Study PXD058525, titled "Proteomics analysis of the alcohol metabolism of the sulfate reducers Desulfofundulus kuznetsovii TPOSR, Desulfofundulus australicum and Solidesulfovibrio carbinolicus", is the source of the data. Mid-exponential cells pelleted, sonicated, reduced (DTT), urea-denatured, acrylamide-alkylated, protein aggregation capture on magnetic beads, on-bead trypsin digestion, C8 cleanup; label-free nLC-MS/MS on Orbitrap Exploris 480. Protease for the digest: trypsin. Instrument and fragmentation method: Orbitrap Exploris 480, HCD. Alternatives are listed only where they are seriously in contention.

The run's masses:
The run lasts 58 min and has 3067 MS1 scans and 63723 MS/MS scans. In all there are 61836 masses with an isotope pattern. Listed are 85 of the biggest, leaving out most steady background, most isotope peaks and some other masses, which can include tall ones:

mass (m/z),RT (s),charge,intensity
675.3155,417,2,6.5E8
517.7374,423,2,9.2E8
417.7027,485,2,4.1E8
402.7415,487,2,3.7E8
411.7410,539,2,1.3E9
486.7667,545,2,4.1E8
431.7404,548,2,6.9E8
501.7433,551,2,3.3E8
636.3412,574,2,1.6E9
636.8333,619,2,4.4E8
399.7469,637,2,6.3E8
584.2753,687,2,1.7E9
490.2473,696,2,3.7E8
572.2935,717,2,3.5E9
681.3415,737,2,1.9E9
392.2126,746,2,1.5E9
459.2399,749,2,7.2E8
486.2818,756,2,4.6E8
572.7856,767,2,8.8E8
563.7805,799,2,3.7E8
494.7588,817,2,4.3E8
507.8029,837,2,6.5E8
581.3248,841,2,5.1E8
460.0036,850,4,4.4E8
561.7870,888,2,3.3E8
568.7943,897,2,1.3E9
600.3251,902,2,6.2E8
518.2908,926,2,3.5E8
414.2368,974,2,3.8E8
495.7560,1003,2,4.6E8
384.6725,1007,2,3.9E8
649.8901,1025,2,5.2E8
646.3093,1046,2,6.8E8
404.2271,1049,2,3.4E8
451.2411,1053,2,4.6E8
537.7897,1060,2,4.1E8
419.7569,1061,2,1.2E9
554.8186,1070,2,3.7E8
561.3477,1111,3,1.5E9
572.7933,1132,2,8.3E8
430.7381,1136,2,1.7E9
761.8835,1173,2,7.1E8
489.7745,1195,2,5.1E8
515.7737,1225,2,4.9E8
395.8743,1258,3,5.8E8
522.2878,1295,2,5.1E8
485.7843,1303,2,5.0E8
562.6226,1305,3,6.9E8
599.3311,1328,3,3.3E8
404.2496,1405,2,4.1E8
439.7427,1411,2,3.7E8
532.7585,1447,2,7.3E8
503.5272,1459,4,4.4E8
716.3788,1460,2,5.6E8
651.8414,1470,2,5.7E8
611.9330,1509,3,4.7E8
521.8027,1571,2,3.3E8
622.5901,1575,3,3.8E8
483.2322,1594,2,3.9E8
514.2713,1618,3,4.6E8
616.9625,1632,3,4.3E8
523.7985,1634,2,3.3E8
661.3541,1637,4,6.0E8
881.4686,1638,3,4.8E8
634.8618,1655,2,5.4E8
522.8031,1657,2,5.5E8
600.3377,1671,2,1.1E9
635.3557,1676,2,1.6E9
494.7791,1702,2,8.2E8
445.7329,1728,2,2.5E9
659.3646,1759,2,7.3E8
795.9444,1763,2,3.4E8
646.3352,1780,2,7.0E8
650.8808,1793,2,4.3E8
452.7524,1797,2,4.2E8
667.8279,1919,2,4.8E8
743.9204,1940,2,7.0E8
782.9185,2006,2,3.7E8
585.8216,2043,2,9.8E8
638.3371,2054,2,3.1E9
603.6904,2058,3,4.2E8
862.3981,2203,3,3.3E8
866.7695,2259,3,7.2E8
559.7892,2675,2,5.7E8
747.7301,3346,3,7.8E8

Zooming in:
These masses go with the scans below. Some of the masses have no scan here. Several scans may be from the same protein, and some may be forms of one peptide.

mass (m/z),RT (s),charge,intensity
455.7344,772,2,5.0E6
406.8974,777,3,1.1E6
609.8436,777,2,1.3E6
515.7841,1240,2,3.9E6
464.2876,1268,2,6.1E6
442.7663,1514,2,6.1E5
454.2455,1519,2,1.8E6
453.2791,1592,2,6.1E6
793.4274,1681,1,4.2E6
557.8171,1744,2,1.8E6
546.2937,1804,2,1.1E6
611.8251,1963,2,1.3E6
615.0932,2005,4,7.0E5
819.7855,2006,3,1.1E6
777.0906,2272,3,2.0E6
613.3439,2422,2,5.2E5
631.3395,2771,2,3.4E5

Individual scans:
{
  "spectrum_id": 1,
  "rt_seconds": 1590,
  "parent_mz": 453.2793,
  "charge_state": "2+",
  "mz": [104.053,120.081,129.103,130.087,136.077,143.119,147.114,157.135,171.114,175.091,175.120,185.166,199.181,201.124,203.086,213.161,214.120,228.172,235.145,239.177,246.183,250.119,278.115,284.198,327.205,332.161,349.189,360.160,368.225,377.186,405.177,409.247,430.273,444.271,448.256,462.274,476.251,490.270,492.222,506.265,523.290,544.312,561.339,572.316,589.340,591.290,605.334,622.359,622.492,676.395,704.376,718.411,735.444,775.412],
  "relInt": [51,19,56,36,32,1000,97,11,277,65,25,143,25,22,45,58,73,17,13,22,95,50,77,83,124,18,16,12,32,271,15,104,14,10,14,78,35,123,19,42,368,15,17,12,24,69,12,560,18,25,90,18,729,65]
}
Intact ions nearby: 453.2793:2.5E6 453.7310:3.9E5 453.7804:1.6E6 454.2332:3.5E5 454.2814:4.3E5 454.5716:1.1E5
Ion assignments: 143.119 is a2, 735.444 is y6, 622.359 is y5, 523.290 is y4, 171.114 is b2, 377.186 is internal VNY, 185.166 is internal LV-28, 327.205 is internal LVN, 490.270 is internal LVNY, 409.247 is y3, 147.114 is y1, 246.183 is y2, 284.198 is b3, 278.115 is internal NY, 214.120 is internal VN, 213.161 is internal LV, 129.103 is y1-18, 250.119 is internal NY-28, 506.265 is y4-17, 130.087 is y1-17, 476.251 is internal VNYV, 136.077 is imm Y, 368.225 is y6^2, 718.411 is y6-17, 228.172 is y2-18, 605.334 is y5-17, 444.271 is precursor-18^2
Putative peptide: GLLVNYVK (prob. 99%)
Source protein: Phosphopantetheine adenylyltransferase (coaD, A0A4P6HKE6, Solidesulfovibrio carbinolicus)

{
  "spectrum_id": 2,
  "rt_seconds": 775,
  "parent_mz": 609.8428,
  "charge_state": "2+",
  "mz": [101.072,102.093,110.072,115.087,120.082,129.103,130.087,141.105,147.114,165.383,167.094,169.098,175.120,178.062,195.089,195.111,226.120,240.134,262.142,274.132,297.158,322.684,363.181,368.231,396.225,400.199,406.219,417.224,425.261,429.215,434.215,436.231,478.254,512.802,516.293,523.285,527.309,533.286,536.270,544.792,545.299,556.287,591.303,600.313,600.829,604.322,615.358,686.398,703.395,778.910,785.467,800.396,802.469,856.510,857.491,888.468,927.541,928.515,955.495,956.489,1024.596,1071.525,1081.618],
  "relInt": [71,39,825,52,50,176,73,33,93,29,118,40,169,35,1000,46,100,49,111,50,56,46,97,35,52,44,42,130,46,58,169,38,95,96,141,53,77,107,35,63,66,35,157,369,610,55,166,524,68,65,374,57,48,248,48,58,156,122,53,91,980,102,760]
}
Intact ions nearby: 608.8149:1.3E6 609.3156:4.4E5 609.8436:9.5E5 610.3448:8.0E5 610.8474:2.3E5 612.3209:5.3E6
Ion assignments: 195.089 is b2, 1024.596 is y11, 110.072 is imm H, 1081.618 is y12, 686.398 is y7, 785.467 is y8, 856.510 is y9, 175.120 is y1, 434.215 is b5, 615.358 is y6, 927.541 is y10, 516.293 is y5, 417.224 is y4, 167.094 is a2, 533.286 is b6, 226.120 is internal GPA, 363.181 is b4, 512.802 is y11^2, 101.072 is imm Q, 703.395 is b8, 297.158 is internal GPAA, 604.322 is b7, 274.132 is b3-18, 240.134 is internal PAA, 802.469 is b9, 400.199 is y4-17, 169.098 is internal PA, 141.105 is internal PA-28
Putative peptide: HGPAAVAVVGGQR (prob. 99%)
Source protein: NADH dehydrogenase (Quinone) subunit G (nuoG, A0A4V0YR27, Solidesulfovibrio carbinolicus)

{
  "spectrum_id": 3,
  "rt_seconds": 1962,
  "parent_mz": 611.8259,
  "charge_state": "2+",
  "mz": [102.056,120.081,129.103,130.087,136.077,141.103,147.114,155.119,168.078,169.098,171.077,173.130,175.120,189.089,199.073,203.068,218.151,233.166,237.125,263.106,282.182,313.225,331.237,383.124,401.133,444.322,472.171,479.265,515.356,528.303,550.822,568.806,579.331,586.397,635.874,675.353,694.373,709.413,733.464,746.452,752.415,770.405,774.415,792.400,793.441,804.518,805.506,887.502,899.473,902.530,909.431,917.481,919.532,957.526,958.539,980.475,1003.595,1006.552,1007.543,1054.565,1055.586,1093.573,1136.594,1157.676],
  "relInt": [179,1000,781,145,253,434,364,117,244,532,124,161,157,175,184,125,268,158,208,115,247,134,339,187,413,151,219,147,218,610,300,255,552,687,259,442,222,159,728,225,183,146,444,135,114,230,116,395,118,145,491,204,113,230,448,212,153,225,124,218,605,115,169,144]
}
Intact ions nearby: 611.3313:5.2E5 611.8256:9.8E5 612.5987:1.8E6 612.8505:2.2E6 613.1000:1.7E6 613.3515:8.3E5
Ion assignments: 120.081 is imm F, 129.103 is y1-18, 733.464 is y7, 586.397 is y6, 401.133 is b4-18, 147.114 is y1, 331.237 is y3, 218.151 is y2, 1006.552 is y10, 472.171 is b5-18, 515.356 is y5, 199.073 is b2-18, 102.056 is a1, 189.089 is a2, 444.322 is y4, 130.087 is y1-17, 313.225 is y3-18, 919.532 is y9
Putative peptide: ESSDAFAAILAK (prob. 99%)
Source protein: Uncharacterized protein (C3Y92_03010, A0A4P6HHL6, Solidesulfovibrio carbinolicus)

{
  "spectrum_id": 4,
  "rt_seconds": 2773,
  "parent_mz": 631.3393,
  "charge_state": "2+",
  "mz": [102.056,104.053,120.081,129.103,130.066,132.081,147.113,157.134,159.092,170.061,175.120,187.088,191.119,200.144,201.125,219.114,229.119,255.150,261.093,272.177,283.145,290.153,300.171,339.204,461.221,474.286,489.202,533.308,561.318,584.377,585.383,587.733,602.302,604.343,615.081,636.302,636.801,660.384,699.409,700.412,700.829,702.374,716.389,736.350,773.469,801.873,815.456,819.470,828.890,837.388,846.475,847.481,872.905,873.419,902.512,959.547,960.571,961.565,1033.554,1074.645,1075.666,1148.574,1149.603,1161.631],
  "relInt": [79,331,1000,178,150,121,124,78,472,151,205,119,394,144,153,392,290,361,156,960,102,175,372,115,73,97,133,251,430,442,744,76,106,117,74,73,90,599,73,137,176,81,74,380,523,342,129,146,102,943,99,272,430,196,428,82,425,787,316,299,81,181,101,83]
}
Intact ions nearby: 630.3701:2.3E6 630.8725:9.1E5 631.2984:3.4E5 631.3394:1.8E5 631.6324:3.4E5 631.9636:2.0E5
Ion assignments: 660.384 is y5, 773.469 is y6, 159.092 is imm W, 561.318 is y4, 902.512 is y7, 104.053 is imm M, 1033.554 is y8, 229.119 is b2, 175.120 is y1, 1148.574 is y9, 201.125 is a2, 489.202 is b4, 474.286 is y3, 102.056 is imm E
Putative peptide: LDMELVSWLR (prob. 99%)
Source protein: Probable GTP-binding protein EngB (engB, A0A4P6HMH3, Solidesulfovibrio carbinolicus)

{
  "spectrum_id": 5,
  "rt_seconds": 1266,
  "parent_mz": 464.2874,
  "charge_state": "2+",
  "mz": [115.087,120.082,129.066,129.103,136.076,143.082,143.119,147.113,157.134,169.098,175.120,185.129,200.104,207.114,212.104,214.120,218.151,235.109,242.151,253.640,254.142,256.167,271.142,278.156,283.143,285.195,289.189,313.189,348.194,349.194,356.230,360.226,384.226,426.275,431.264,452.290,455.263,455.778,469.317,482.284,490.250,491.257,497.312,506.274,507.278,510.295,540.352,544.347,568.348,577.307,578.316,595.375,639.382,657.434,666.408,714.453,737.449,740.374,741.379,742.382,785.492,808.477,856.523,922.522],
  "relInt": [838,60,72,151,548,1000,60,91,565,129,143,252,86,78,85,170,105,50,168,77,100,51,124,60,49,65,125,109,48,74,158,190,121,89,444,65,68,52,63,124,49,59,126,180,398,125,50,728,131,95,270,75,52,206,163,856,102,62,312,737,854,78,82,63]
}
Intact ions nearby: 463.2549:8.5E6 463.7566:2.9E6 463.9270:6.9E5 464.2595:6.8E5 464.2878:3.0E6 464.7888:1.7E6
Ion assignments: 143.082 is b2, 714.453 is y8, 785.492 is y9, 115.087 is a2, 544.347 is y6, 431.264 is y5, 657.434 is y7, 360.226 is y4, 214.120 is b3, 356.230 is a5, 129.103 is y1-18, 568.348 is b7, 497.312 is b6, 289.189 is y3, 271.142 is b4, 384.226 is b5, 313.189 is internal AAGL, 218.151 is y2, 147.113 is y1, 200.104 is internal AAG, 856.523 is y10, 129.066 is internal AG, 469.317 is a6, 455.778 is precursor-17^2, 639.382 is b8, 256.167 is internal LAA, 540.352 is a7
Putative peptide: AAAGLLAAAAK (prob. 99%)
Source protein: NADH dehydrogenase (Quinone) subunit G (nuoG, A0A4V0YR27, Solidesulfovibrio carbinolicus)
Probably mixed in: LAGEPNAAAIGHLR [z=3] - 175.120 is y1, 185.129 is b2, 242.151 is b3, 482.284 is y4, 595.375 is y5, 666.408 is y6, 737.449 is y7, 922.522 is y9

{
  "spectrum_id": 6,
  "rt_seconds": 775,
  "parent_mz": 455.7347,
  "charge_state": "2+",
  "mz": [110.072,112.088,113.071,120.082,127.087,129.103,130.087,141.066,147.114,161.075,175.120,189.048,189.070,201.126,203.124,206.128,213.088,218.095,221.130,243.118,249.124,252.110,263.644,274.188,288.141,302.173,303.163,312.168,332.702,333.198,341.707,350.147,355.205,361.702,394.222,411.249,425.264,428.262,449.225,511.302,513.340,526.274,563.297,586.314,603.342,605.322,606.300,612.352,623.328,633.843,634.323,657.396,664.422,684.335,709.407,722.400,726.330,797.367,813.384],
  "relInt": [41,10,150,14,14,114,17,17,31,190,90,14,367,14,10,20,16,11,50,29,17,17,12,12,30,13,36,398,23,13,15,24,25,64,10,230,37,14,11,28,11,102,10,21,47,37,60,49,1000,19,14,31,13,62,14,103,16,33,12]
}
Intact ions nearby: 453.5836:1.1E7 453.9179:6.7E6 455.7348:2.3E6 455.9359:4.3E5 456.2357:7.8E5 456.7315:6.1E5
Ion assignments: 623.328 is y5, 312.168 is y5^2, 189.070 is b2, 411.249 is y3, 161.075 is a2, 722.400 is y6, 526.274 is y4, 175.120 is y1, 361.702 is y6^2, 606.300 is y5-17, 110.072 is imm H, 605.322 is y5-18, 303.163 is y5-18^2, 288.141 is b3, 350.147 is internal PDH, 213.088 is internal PD, 263.644 is y4^2, 274.188 is y2, 112.088 is imm R-17, 394.222 is y3-17
Putative peptide: GMVPDHVR (prob. 99%)
Source protein: Phosphopantetheine adenylyltransferase (coaD, A0A4P6HKE6, Solidesulfovibrio carbinolicus)

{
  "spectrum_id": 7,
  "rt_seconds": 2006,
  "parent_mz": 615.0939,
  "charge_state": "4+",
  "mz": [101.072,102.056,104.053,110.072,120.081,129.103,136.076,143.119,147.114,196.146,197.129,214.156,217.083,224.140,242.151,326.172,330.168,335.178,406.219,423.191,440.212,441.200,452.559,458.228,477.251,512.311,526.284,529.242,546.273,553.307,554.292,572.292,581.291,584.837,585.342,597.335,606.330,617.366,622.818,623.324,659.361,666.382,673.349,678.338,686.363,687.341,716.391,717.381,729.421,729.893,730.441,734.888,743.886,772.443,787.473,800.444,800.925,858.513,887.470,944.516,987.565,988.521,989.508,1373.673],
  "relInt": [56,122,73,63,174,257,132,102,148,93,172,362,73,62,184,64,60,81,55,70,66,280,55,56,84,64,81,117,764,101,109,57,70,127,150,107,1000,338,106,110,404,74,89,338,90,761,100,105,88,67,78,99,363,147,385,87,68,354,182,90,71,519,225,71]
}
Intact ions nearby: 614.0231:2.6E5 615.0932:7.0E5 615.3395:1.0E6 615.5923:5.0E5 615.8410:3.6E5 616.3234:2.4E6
Ion assignments: 687.341 is b12^2, 787.473 is y8, 743.886 is b13^2, 858.513 is y9, 678.338 is b12-18^2, 617.366 is y6, 129.103 is y1-18, 242.151 is internal LAG, 147.114 is y1, 136.076 is imm Y, 102.056 is imm E, 623.324 is b11^2 iso1, 622.818 is b11^2, 734.888 is b13-18^2, 730.441 is y7, 1373.673 is b12, 110.072 is imm H, 572.292 is b10^2, 458.228 is internal TLNE
Putative peptide: KYVTHTLNEGTEILAGLGNVSLK (prob. 90%)
Source protein: DUF296 domain-containing protein (C3Y92_07030, A0A4P6HIU3, Solidesulfovibrio carbinolicus)

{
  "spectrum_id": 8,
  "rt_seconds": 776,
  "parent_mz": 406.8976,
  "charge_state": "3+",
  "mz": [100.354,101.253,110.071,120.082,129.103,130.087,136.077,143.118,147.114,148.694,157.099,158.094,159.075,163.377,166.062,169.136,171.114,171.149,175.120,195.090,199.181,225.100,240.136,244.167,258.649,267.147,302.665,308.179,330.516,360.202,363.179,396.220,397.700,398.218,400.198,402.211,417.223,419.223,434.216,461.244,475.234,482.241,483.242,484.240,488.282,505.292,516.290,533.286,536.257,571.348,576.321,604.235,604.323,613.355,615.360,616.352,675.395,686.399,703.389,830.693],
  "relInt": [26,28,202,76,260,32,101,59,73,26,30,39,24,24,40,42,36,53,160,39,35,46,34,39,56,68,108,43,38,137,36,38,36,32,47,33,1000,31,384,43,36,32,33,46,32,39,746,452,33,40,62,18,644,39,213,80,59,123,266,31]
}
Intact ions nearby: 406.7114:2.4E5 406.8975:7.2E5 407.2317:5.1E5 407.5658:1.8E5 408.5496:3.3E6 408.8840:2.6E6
The same neutral mass as scan 2, in a different charge state and at about the same time. The peaks in common include that scan's b6, b7, b8, y1, y4, y5, y6 and y7.
Ion assignments: 417.223 is y4, 516.290 is y5, 604.323 is b7, 533.286 is b6, 434.216 is b5, 703.389 is b8, 129.103 is internal VG-28, 615.360 is y6, 110.071 is imm H, 175.120 is y1, 360.202 is y3, 686.399 is y7, 302.665 is b7^2, 267.147 is b6^2, 675.395 is a8, 143.118 is internal AV-28, 258.649 is y5^2, 400.198 is y4-17, 308.179 is y6^2, 505.292 is a6, 195.090 is b2, 158.094 is y1-17, 171.114 is internal AV, 363.179 is b4, 240.136 is internal PAA, 157.099 is internal VG
Putative peptide: HGPAAVAVVGGQR (prob. 99%)
Source protein: NADH dehydrogenase (Quinone) subunit G (nuoG, A0A4V0YR27, Solidesulfovibrio carbinolicus)

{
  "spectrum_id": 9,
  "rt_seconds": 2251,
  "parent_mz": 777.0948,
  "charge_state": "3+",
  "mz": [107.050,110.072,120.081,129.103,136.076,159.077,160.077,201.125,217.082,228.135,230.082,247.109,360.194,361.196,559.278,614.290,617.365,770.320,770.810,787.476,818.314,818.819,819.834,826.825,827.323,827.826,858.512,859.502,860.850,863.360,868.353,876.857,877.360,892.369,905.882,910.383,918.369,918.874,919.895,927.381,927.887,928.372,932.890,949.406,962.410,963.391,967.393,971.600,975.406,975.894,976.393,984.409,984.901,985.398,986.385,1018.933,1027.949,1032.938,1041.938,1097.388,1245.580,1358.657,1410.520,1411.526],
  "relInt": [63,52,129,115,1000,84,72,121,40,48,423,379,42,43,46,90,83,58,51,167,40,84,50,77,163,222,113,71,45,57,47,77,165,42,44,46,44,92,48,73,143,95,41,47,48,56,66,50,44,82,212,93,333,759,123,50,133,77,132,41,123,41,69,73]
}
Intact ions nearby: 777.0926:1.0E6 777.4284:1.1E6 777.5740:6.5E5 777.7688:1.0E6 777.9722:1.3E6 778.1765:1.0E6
Compared with scan 7, this peptide measures about 128.08 Da lighter. Recurring here: scan 7's y6, y8 and y9. Shifted by that mass: that scan's b12 to 1245.580 (b11 here).
Ion assignments: 136.076 is imm Y, 787.476 is y8, 1245.580 is b11, 129.103 is y1-18, 858.512 is y9, 614.290 is b11-18^2, 617.365 is y6, 110.072 is imm H, 971.600 is y10, 228.135 is internal GLG, 1358.657 is b12
Putative peptide: YVTHTLNEGTEILAGLGNVSLK (prob. 60%)
Source protein: DUF296 domain-containing protein (C3Y92_07030, A0A4P6HIU3, Solidesulfovibrio carbinolicus), if the peptide is right

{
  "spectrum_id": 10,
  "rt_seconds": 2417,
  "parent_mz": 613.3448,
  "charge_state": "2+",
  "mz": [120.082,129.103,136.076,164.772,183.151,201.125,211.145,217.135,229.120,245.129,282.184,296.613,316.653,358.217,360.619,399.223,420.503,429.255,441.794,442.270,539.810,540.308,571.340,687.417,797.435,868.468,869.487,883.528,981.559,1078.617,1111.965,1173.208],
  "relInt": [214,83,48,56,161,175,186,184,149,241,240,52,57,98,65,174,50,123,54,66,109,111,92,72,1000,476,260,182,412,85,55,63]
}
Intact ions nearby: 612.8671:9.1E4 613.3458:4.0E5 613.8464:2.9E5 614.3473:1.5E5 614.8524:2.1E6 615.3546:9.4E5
Ion assignments: 797.435 is y6, 868.468 is y7, 981.559 is y8, 245.129 is b2, 282.184 is internal PLA, 120.082 is imm F, 211.145 is internal PL, 217.135 is a2, 399.223 is y6^2, 183.151 is internal PL-28, 429.255 is b4, 540.308 is y9^2 iso1, 539.810 is y9^2, 358.217 is b3, 571.340 is y4, 1078.617 is y9
Putative peptide: FPLAPELWPR (prob. 99%)
Source protein: NADH dehydrogenase (Quinone) subunit G (nuoG, A0A4V0YR27, Solidesulfovibrio carbinolicus)

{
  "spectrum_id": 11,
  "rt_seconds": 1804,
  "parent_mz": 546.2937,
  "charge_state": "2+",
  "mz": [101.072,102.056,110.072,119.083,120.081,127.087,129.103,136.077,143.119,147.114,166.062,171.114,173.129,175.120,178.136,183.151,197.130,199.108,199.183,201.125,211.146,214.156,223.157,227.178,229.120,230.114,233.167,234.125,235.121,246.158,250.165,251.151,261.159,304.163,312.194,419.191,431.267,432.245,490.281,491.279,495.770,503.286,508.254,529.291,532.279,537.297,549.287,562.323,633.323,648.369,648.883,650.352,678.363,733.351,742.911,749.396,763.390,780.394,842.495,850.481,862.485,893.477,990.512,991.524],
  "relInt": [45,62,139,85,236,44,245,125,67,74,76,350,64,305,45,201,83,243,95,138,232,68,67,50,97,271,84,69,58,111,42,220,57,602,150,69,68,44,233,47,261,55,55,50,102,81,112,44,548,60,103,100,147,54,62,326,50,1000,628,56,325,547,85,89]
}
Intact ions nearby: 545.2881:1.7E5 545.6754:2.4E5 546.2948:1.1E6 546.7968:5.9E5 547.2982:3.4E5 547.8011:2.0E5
Ion assignments: 780.394 is y6, 304.163 is y2, 633.323 is y5, 893.477 is y7, 171.114 is a2, 175.120 is y1, 495.770 is y8^2, 199.108 is b2, 120.081 is imm F, 211.146 is internal PL, 183.151 is internal PL-28, 312.194 is b3, 201.125 is internal LD-28, 532.279 is y4, 229.120 is internal LD, 419.191 is y3, 102.056 is imm E
Putative peptide: TPLFTLDER (prob. 99%)
Source protein: Phosphopantetheine adenylyltransferase (coaD, A0A4P6HKE6, Solidesulfovibrio carbinolicus)
Probably mixed in: TQLAGIFDAR [z=2] - 230.114 is b2, 246.158 is y2, 508.254 is y4, 678.363 is y6, 749.396 is y7, 862.485 is y8

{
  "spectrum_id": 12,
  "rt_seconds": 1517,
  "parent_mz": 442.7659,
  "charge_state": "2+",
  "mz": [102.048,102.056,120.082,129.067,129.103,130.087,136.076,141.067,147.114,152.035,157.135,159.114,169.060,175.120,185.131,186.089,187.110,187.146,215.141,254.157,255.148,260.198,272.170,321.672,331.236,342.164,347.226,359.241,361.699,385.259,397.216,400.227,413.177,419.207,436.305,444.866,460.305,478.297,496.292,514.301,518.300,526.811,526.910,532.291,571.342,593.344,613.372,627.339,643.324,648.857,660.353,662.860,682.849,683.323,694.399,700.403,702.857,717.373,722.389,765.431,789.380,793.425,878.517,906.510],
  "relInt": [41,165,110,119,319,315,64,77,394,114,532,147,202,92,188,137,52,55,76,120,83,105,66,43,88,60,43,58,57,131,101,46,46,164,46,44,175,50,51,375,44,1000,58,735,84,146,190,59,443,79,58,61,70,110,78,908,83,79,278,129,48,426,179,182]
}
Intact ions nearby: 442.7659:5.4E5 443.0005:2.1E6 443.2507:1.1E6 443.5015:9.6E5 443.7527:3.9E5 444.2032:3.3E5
Ion assignments: 700.403 is y6, 157.135 is a2, 514.301 is y4, 613.372 is y5, 185.131 is b2, 102.056 is imm E, 385.259 is y3, 175.120 is y1, 255.148 is y2-17, 272.170 is y2, 496.292 is y4-18
Putative peptide: ALSVELPR (prob. 95%)
Source protein: NADH dehydrogenase (Quinone) subunit G (nuoG, A0A4V0YR27, Solidesulfovibrio carbinolicus)

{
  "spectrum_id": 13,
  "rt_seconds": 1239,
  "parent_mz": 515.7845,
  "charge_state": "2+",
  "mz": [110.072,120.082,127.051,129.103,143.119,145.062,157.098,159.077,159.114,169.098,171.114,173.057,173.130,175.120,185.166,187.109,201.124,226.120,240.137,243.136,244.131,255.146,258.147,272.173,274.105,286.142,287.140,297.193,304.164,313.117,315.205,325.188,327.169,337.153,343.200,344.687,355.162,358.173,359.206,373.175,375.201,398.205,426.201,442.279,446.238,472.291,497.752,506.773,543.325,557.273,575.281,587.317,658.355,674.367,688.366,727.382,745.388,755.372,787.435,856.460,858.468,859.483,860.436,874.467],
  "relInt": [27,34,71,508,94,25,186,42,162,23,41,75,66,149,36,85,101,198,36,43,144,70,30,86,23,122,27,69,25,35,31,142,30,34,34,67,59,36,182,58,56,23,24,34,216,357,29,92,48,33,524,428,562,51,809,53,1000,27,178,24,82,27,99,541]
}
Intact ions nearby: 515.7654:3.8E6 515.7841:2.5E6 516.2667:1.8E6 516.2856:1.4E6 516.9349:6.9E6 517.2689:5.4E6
Ion assignments: 688.366 is y6, 874.467 is y8, 575.281 is y5, 129.103 is a2, 446.238 is y4, 226.120 is b3-18, 157.098 is b2, 787.435 is y7, 159.114 is internal VS-28, 175.120 is y1, 244.131 is b3, 325.188 is b4-18, 506.773 is precursor-18^2, 187.109 is internal VS, 344.687 is y6^2, 375.201 is y3, 243.136 is internal IE, 358.173 is y3-17, 343.200 is b4, 557.273 is y5-18, 315.205 is a4, 287.140 is y2-17, 304.164 is y2, 856.460 is y8-18, 169.098 is internal VS-18
Putative peptide: GVSVIEAAER (prob. 99%)
Source protein: NADH dehydrogenase (Quinone) subunit G (nuoG, A0A4V0YR27, Solidesulfovibrio carbinolicus)
Probably mixed in: AVDAMTPIGR [z=2] - 171.114 is b2, 286.142 is b3, 442.279 is y4, 543.325 is y5, 674.367 is y6, 860.436 is y8

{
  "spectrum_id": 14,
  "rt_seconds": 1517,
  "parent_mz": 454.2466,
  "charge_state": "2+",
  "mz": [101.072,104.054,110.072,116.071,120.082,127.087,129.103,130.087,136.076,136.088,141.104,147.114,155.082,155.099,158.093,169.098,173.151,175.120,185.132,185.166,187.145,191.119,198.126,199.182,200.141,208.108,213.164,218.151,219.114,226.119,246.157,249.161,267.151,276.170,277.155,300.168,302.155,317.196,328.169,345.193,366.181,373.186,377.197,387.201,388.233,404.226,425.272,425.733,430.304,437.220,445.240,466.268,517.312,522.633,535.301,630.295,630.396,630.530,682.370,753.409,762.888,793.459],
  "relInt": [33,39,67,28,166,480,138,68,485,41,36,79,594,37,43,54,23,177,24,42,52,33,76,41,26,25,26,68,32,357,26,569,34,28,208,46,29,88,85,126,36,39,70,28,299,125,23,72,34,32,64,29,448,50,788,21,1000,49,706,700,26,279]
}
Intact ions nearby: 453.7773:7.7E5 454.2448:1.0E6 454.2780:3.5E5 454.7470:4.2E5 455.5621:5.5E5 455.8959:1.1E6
Ion assignments: 535.301 is y5, 682.370 is y6, 753.409 is y7, 155.082 is b2, 127.087 is a2, 226.119 is b3, 388.233 is y4, 175.120 is y1, 120.082 is imm F, 345.193 is a4, 317.196 is y3, 198.126 is a3, 425.733 is y8^2, 445.240 is precursor-18^2, 169.098 is internal PA, 300.168 is y3-17, 158.093 is y1-17, 373.186 is b4, 141.104 is internal PA-28, 366.181 is internal AFF, 191.119 is internal AF-28, 437.220 is internal AFFA, 219.114 is internal AF, 246.157 is y2, 208.108 is b3-18
Putative peptide: GPAFFAAAR (prob. 99%)
Source protein: NADH dehydrogenase (Quinone) subunit G (nuoG, A0A4V0YR27, Solidesulfovibrio carbinolicus)

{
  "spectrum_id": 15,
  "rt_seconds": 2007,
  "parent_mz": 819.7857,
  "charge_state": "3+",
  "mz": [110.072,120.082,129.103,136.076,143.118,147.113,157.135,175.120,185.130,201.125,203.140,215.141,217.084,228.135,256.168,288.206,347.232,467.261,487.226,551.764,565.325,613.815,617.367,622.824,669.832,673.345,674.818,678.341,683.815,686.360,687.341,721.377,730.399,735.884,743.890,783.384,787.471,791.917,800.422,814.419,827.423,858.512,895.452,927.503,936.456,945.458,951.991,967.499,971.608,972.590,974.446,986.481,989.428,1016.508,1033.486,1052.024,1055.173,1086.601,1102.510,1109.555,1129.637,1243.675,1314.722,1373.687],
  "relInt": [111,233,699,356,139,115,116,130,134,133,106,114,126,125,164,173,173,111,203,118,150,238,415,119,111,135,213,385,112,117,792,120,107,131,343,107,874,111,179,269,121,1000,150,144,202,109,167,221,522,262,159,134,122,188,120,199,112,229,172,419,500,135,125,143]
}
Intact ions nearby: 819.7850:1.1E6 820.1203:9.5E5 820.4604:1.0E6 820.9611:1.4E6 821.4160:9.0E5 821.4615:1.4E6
The same neutral mass as scan 7, in a different charge state and at about the same time. Shared peaks include that scan's b11^2, b12, b12^2, b13^2, y1, y6, y8 and y9.
Ion assignments: 858.512 is y9, 787.471 is y8, 687.341 is b12^2, 129.103 is y1-18, 971.608 is y10, 617.367 is y6, 678.341 is b12-18^2, 136.076 is imm Y, 743.890 is b13^2, 613.815 is b11-18^2, 800.422 is b14^2, 347.232 is y3, 1373.687 is b12, 228.135 is internal GLG, 827.423 is b15-17^2, 622.824 is b11^2, 147.113 is y1, 215.141 is y4-17^2, 791.917 is b14-17^2, 110.072 is imm H, 730.399 is b6
Putative peptide: KYVTHTLNEGTEILAGLGNVSLK (prob. 90%)
Source protein: DUF296 domain-containing protein (C3Y92_07030, A0A4P6HIU3, Solidesulfovibrio carbinolicus)

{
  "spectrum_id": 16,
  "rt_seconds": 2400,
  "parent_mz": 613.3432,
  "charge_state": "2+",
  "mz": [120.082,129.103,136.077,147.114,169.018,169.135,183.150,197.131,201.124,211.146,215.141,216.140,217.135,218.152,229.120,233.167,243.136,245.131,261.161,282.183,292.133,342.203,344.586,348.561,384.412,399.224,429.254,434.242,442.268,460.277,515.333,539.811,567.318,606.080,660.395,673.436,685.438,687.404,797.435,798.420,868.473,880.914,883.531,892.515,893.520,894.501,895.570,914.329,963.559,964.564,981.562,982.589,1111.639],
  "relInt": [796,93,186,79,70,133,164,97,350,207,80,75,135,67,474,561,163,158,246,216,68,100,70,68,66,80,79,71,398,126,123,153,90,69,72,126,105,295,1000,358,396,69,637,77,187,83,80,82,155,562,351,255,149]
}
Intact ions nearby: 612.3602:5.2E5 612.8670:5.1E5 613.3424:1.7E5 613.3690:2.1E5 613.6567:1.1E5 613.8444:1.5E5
Same precursor as scan 10 and at about the same time. Shared peaks include that scan's b2, b4, y6, y6^2, y7, y8 and y9^2.
Ion assignments: 797.435 is y6, 120.082 is imm F, 868.473 is y7, 981.562 is y8, 282.183 is internal PLA, 245.131 is b2, 963.559 is y8-18, 539.811 is y9^2, 217.135 is a2, 399.224 is y6^2, 429.254 is b4
Putative peptide: FPLAPELWPR (prob. 90%)
Source protein: NADH dehydrogenase (Quinone) subunit G (nuoG, A0A4V0YR27, Solidesulfovibrio carbinolicus)

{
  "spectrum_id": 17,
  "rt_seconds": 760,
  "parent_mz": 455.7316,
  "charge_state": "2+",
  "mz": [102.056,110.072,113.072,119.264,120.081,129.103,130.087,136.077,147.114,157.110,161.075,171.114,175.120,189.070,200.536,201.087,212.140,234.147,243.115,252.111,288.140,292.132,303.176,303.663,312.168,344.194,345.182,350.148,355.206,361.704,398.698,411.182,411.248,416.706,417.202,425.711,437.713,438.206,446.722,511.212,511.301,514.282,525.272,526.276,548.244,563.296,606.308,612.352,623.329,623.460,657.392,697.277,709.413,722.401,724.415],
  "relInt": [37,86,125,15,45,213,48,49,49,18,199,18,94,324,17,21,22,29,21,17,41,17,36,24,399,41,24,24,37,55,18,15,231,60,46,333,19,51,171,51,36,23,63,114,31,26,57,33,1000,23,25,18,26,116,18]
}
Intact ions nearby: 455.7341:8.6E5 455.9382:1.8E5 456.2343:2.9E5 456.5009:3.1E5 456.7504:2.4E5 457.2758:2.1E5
The same precursor as scan 6 and at about the same time. Shared peaks include scan 6's b3, y1, y3, y4, y5, y5^2, y6 and y6^2.
Ion assignments: 623.329 is y5, 312.168 is y5^2, 189.070 is b2, 411.248 is y3, 161.075 is a2, 722.401 is y6, 526.276 is y4, 175.120 is y1, 110.072 is imm H, 606.308 is y5-17, 361.704 is y6^2, 288.140 is b3, 350.148 is internal PDH, 157.110 is y1-18
Putative peptide: GMVPDHVR (prob. 90%)
Source protein: Phosphopantetheine adenylyltransferase (coaD, A0A4P6HKE6, Solidesulfovibrio carbinolicus)

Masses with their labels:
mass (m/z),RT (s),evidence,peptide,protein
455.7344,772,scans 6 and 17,GMVPDHVR,coaD
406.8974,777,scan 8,HGPAAVAVVGGQR,nuoG
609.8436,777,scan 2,HGPAAVAVVGGQR,nuoG
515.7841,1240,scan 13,GVSVIEAAER,nuoG
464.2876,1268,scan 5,AAAGLLAAAAK,nuoG
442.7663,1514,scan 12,ALSVELPR,nuoG
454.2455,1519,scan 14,GPAFFAAAR,nuoG
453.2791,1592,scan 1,GLLVNYVK,coaD
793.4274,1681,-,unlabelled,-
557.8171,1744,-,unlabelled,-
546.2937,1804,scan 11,TPLFTLDER,coaD
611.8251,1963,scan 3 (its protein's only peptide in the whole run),ESSDAFAAILAK,Uncharacterized protein (A0A4P6HHL6) (rests on one peptide)
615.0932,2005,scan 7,KYVTHTLNEGTEILAGLGNVSLK,DUF296 domain-containing protein (A0A4P6HIU3)
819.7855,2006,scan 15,KYVTHTLNEGTEILAGLGNVSLK,DUF296 domain-containing protein (A0A4P6HIU3)
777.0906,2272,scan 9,YVTHTLNEGTEILAGLGNVSLK (uncertain),"DUF296 domain-containing protein (A0A4P6HIU3), if the peptide is right"
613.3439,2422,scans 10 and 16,FPLAPELWPR,nuoG
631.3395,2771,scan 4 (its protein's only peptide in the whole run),LDMELVSWLR,engB (rests on one peptide)

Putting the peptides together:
- Scans 1, 6, 11 and 17: 3 peptides of Phosphopantetheine adenylyltransferase (coaD, A0A4P6HKE6, Solidesulfovibrio carbinolicus). These scans cover residues 47-55, 76-83 and 148-155 of its 174 residues.
- Scans 2, 5, 8, 10, 12, 13, 14 and 16: 6 peptides of NADH dehydrogenase (Quinone) subunit G (nuoG, A0A4V0YR27, Solidesulfovibrio carbinolicus). These scans cover residues 16-25, 293-303, 305-317, 337-345, 447-456 and 637-644 of its 791 residues.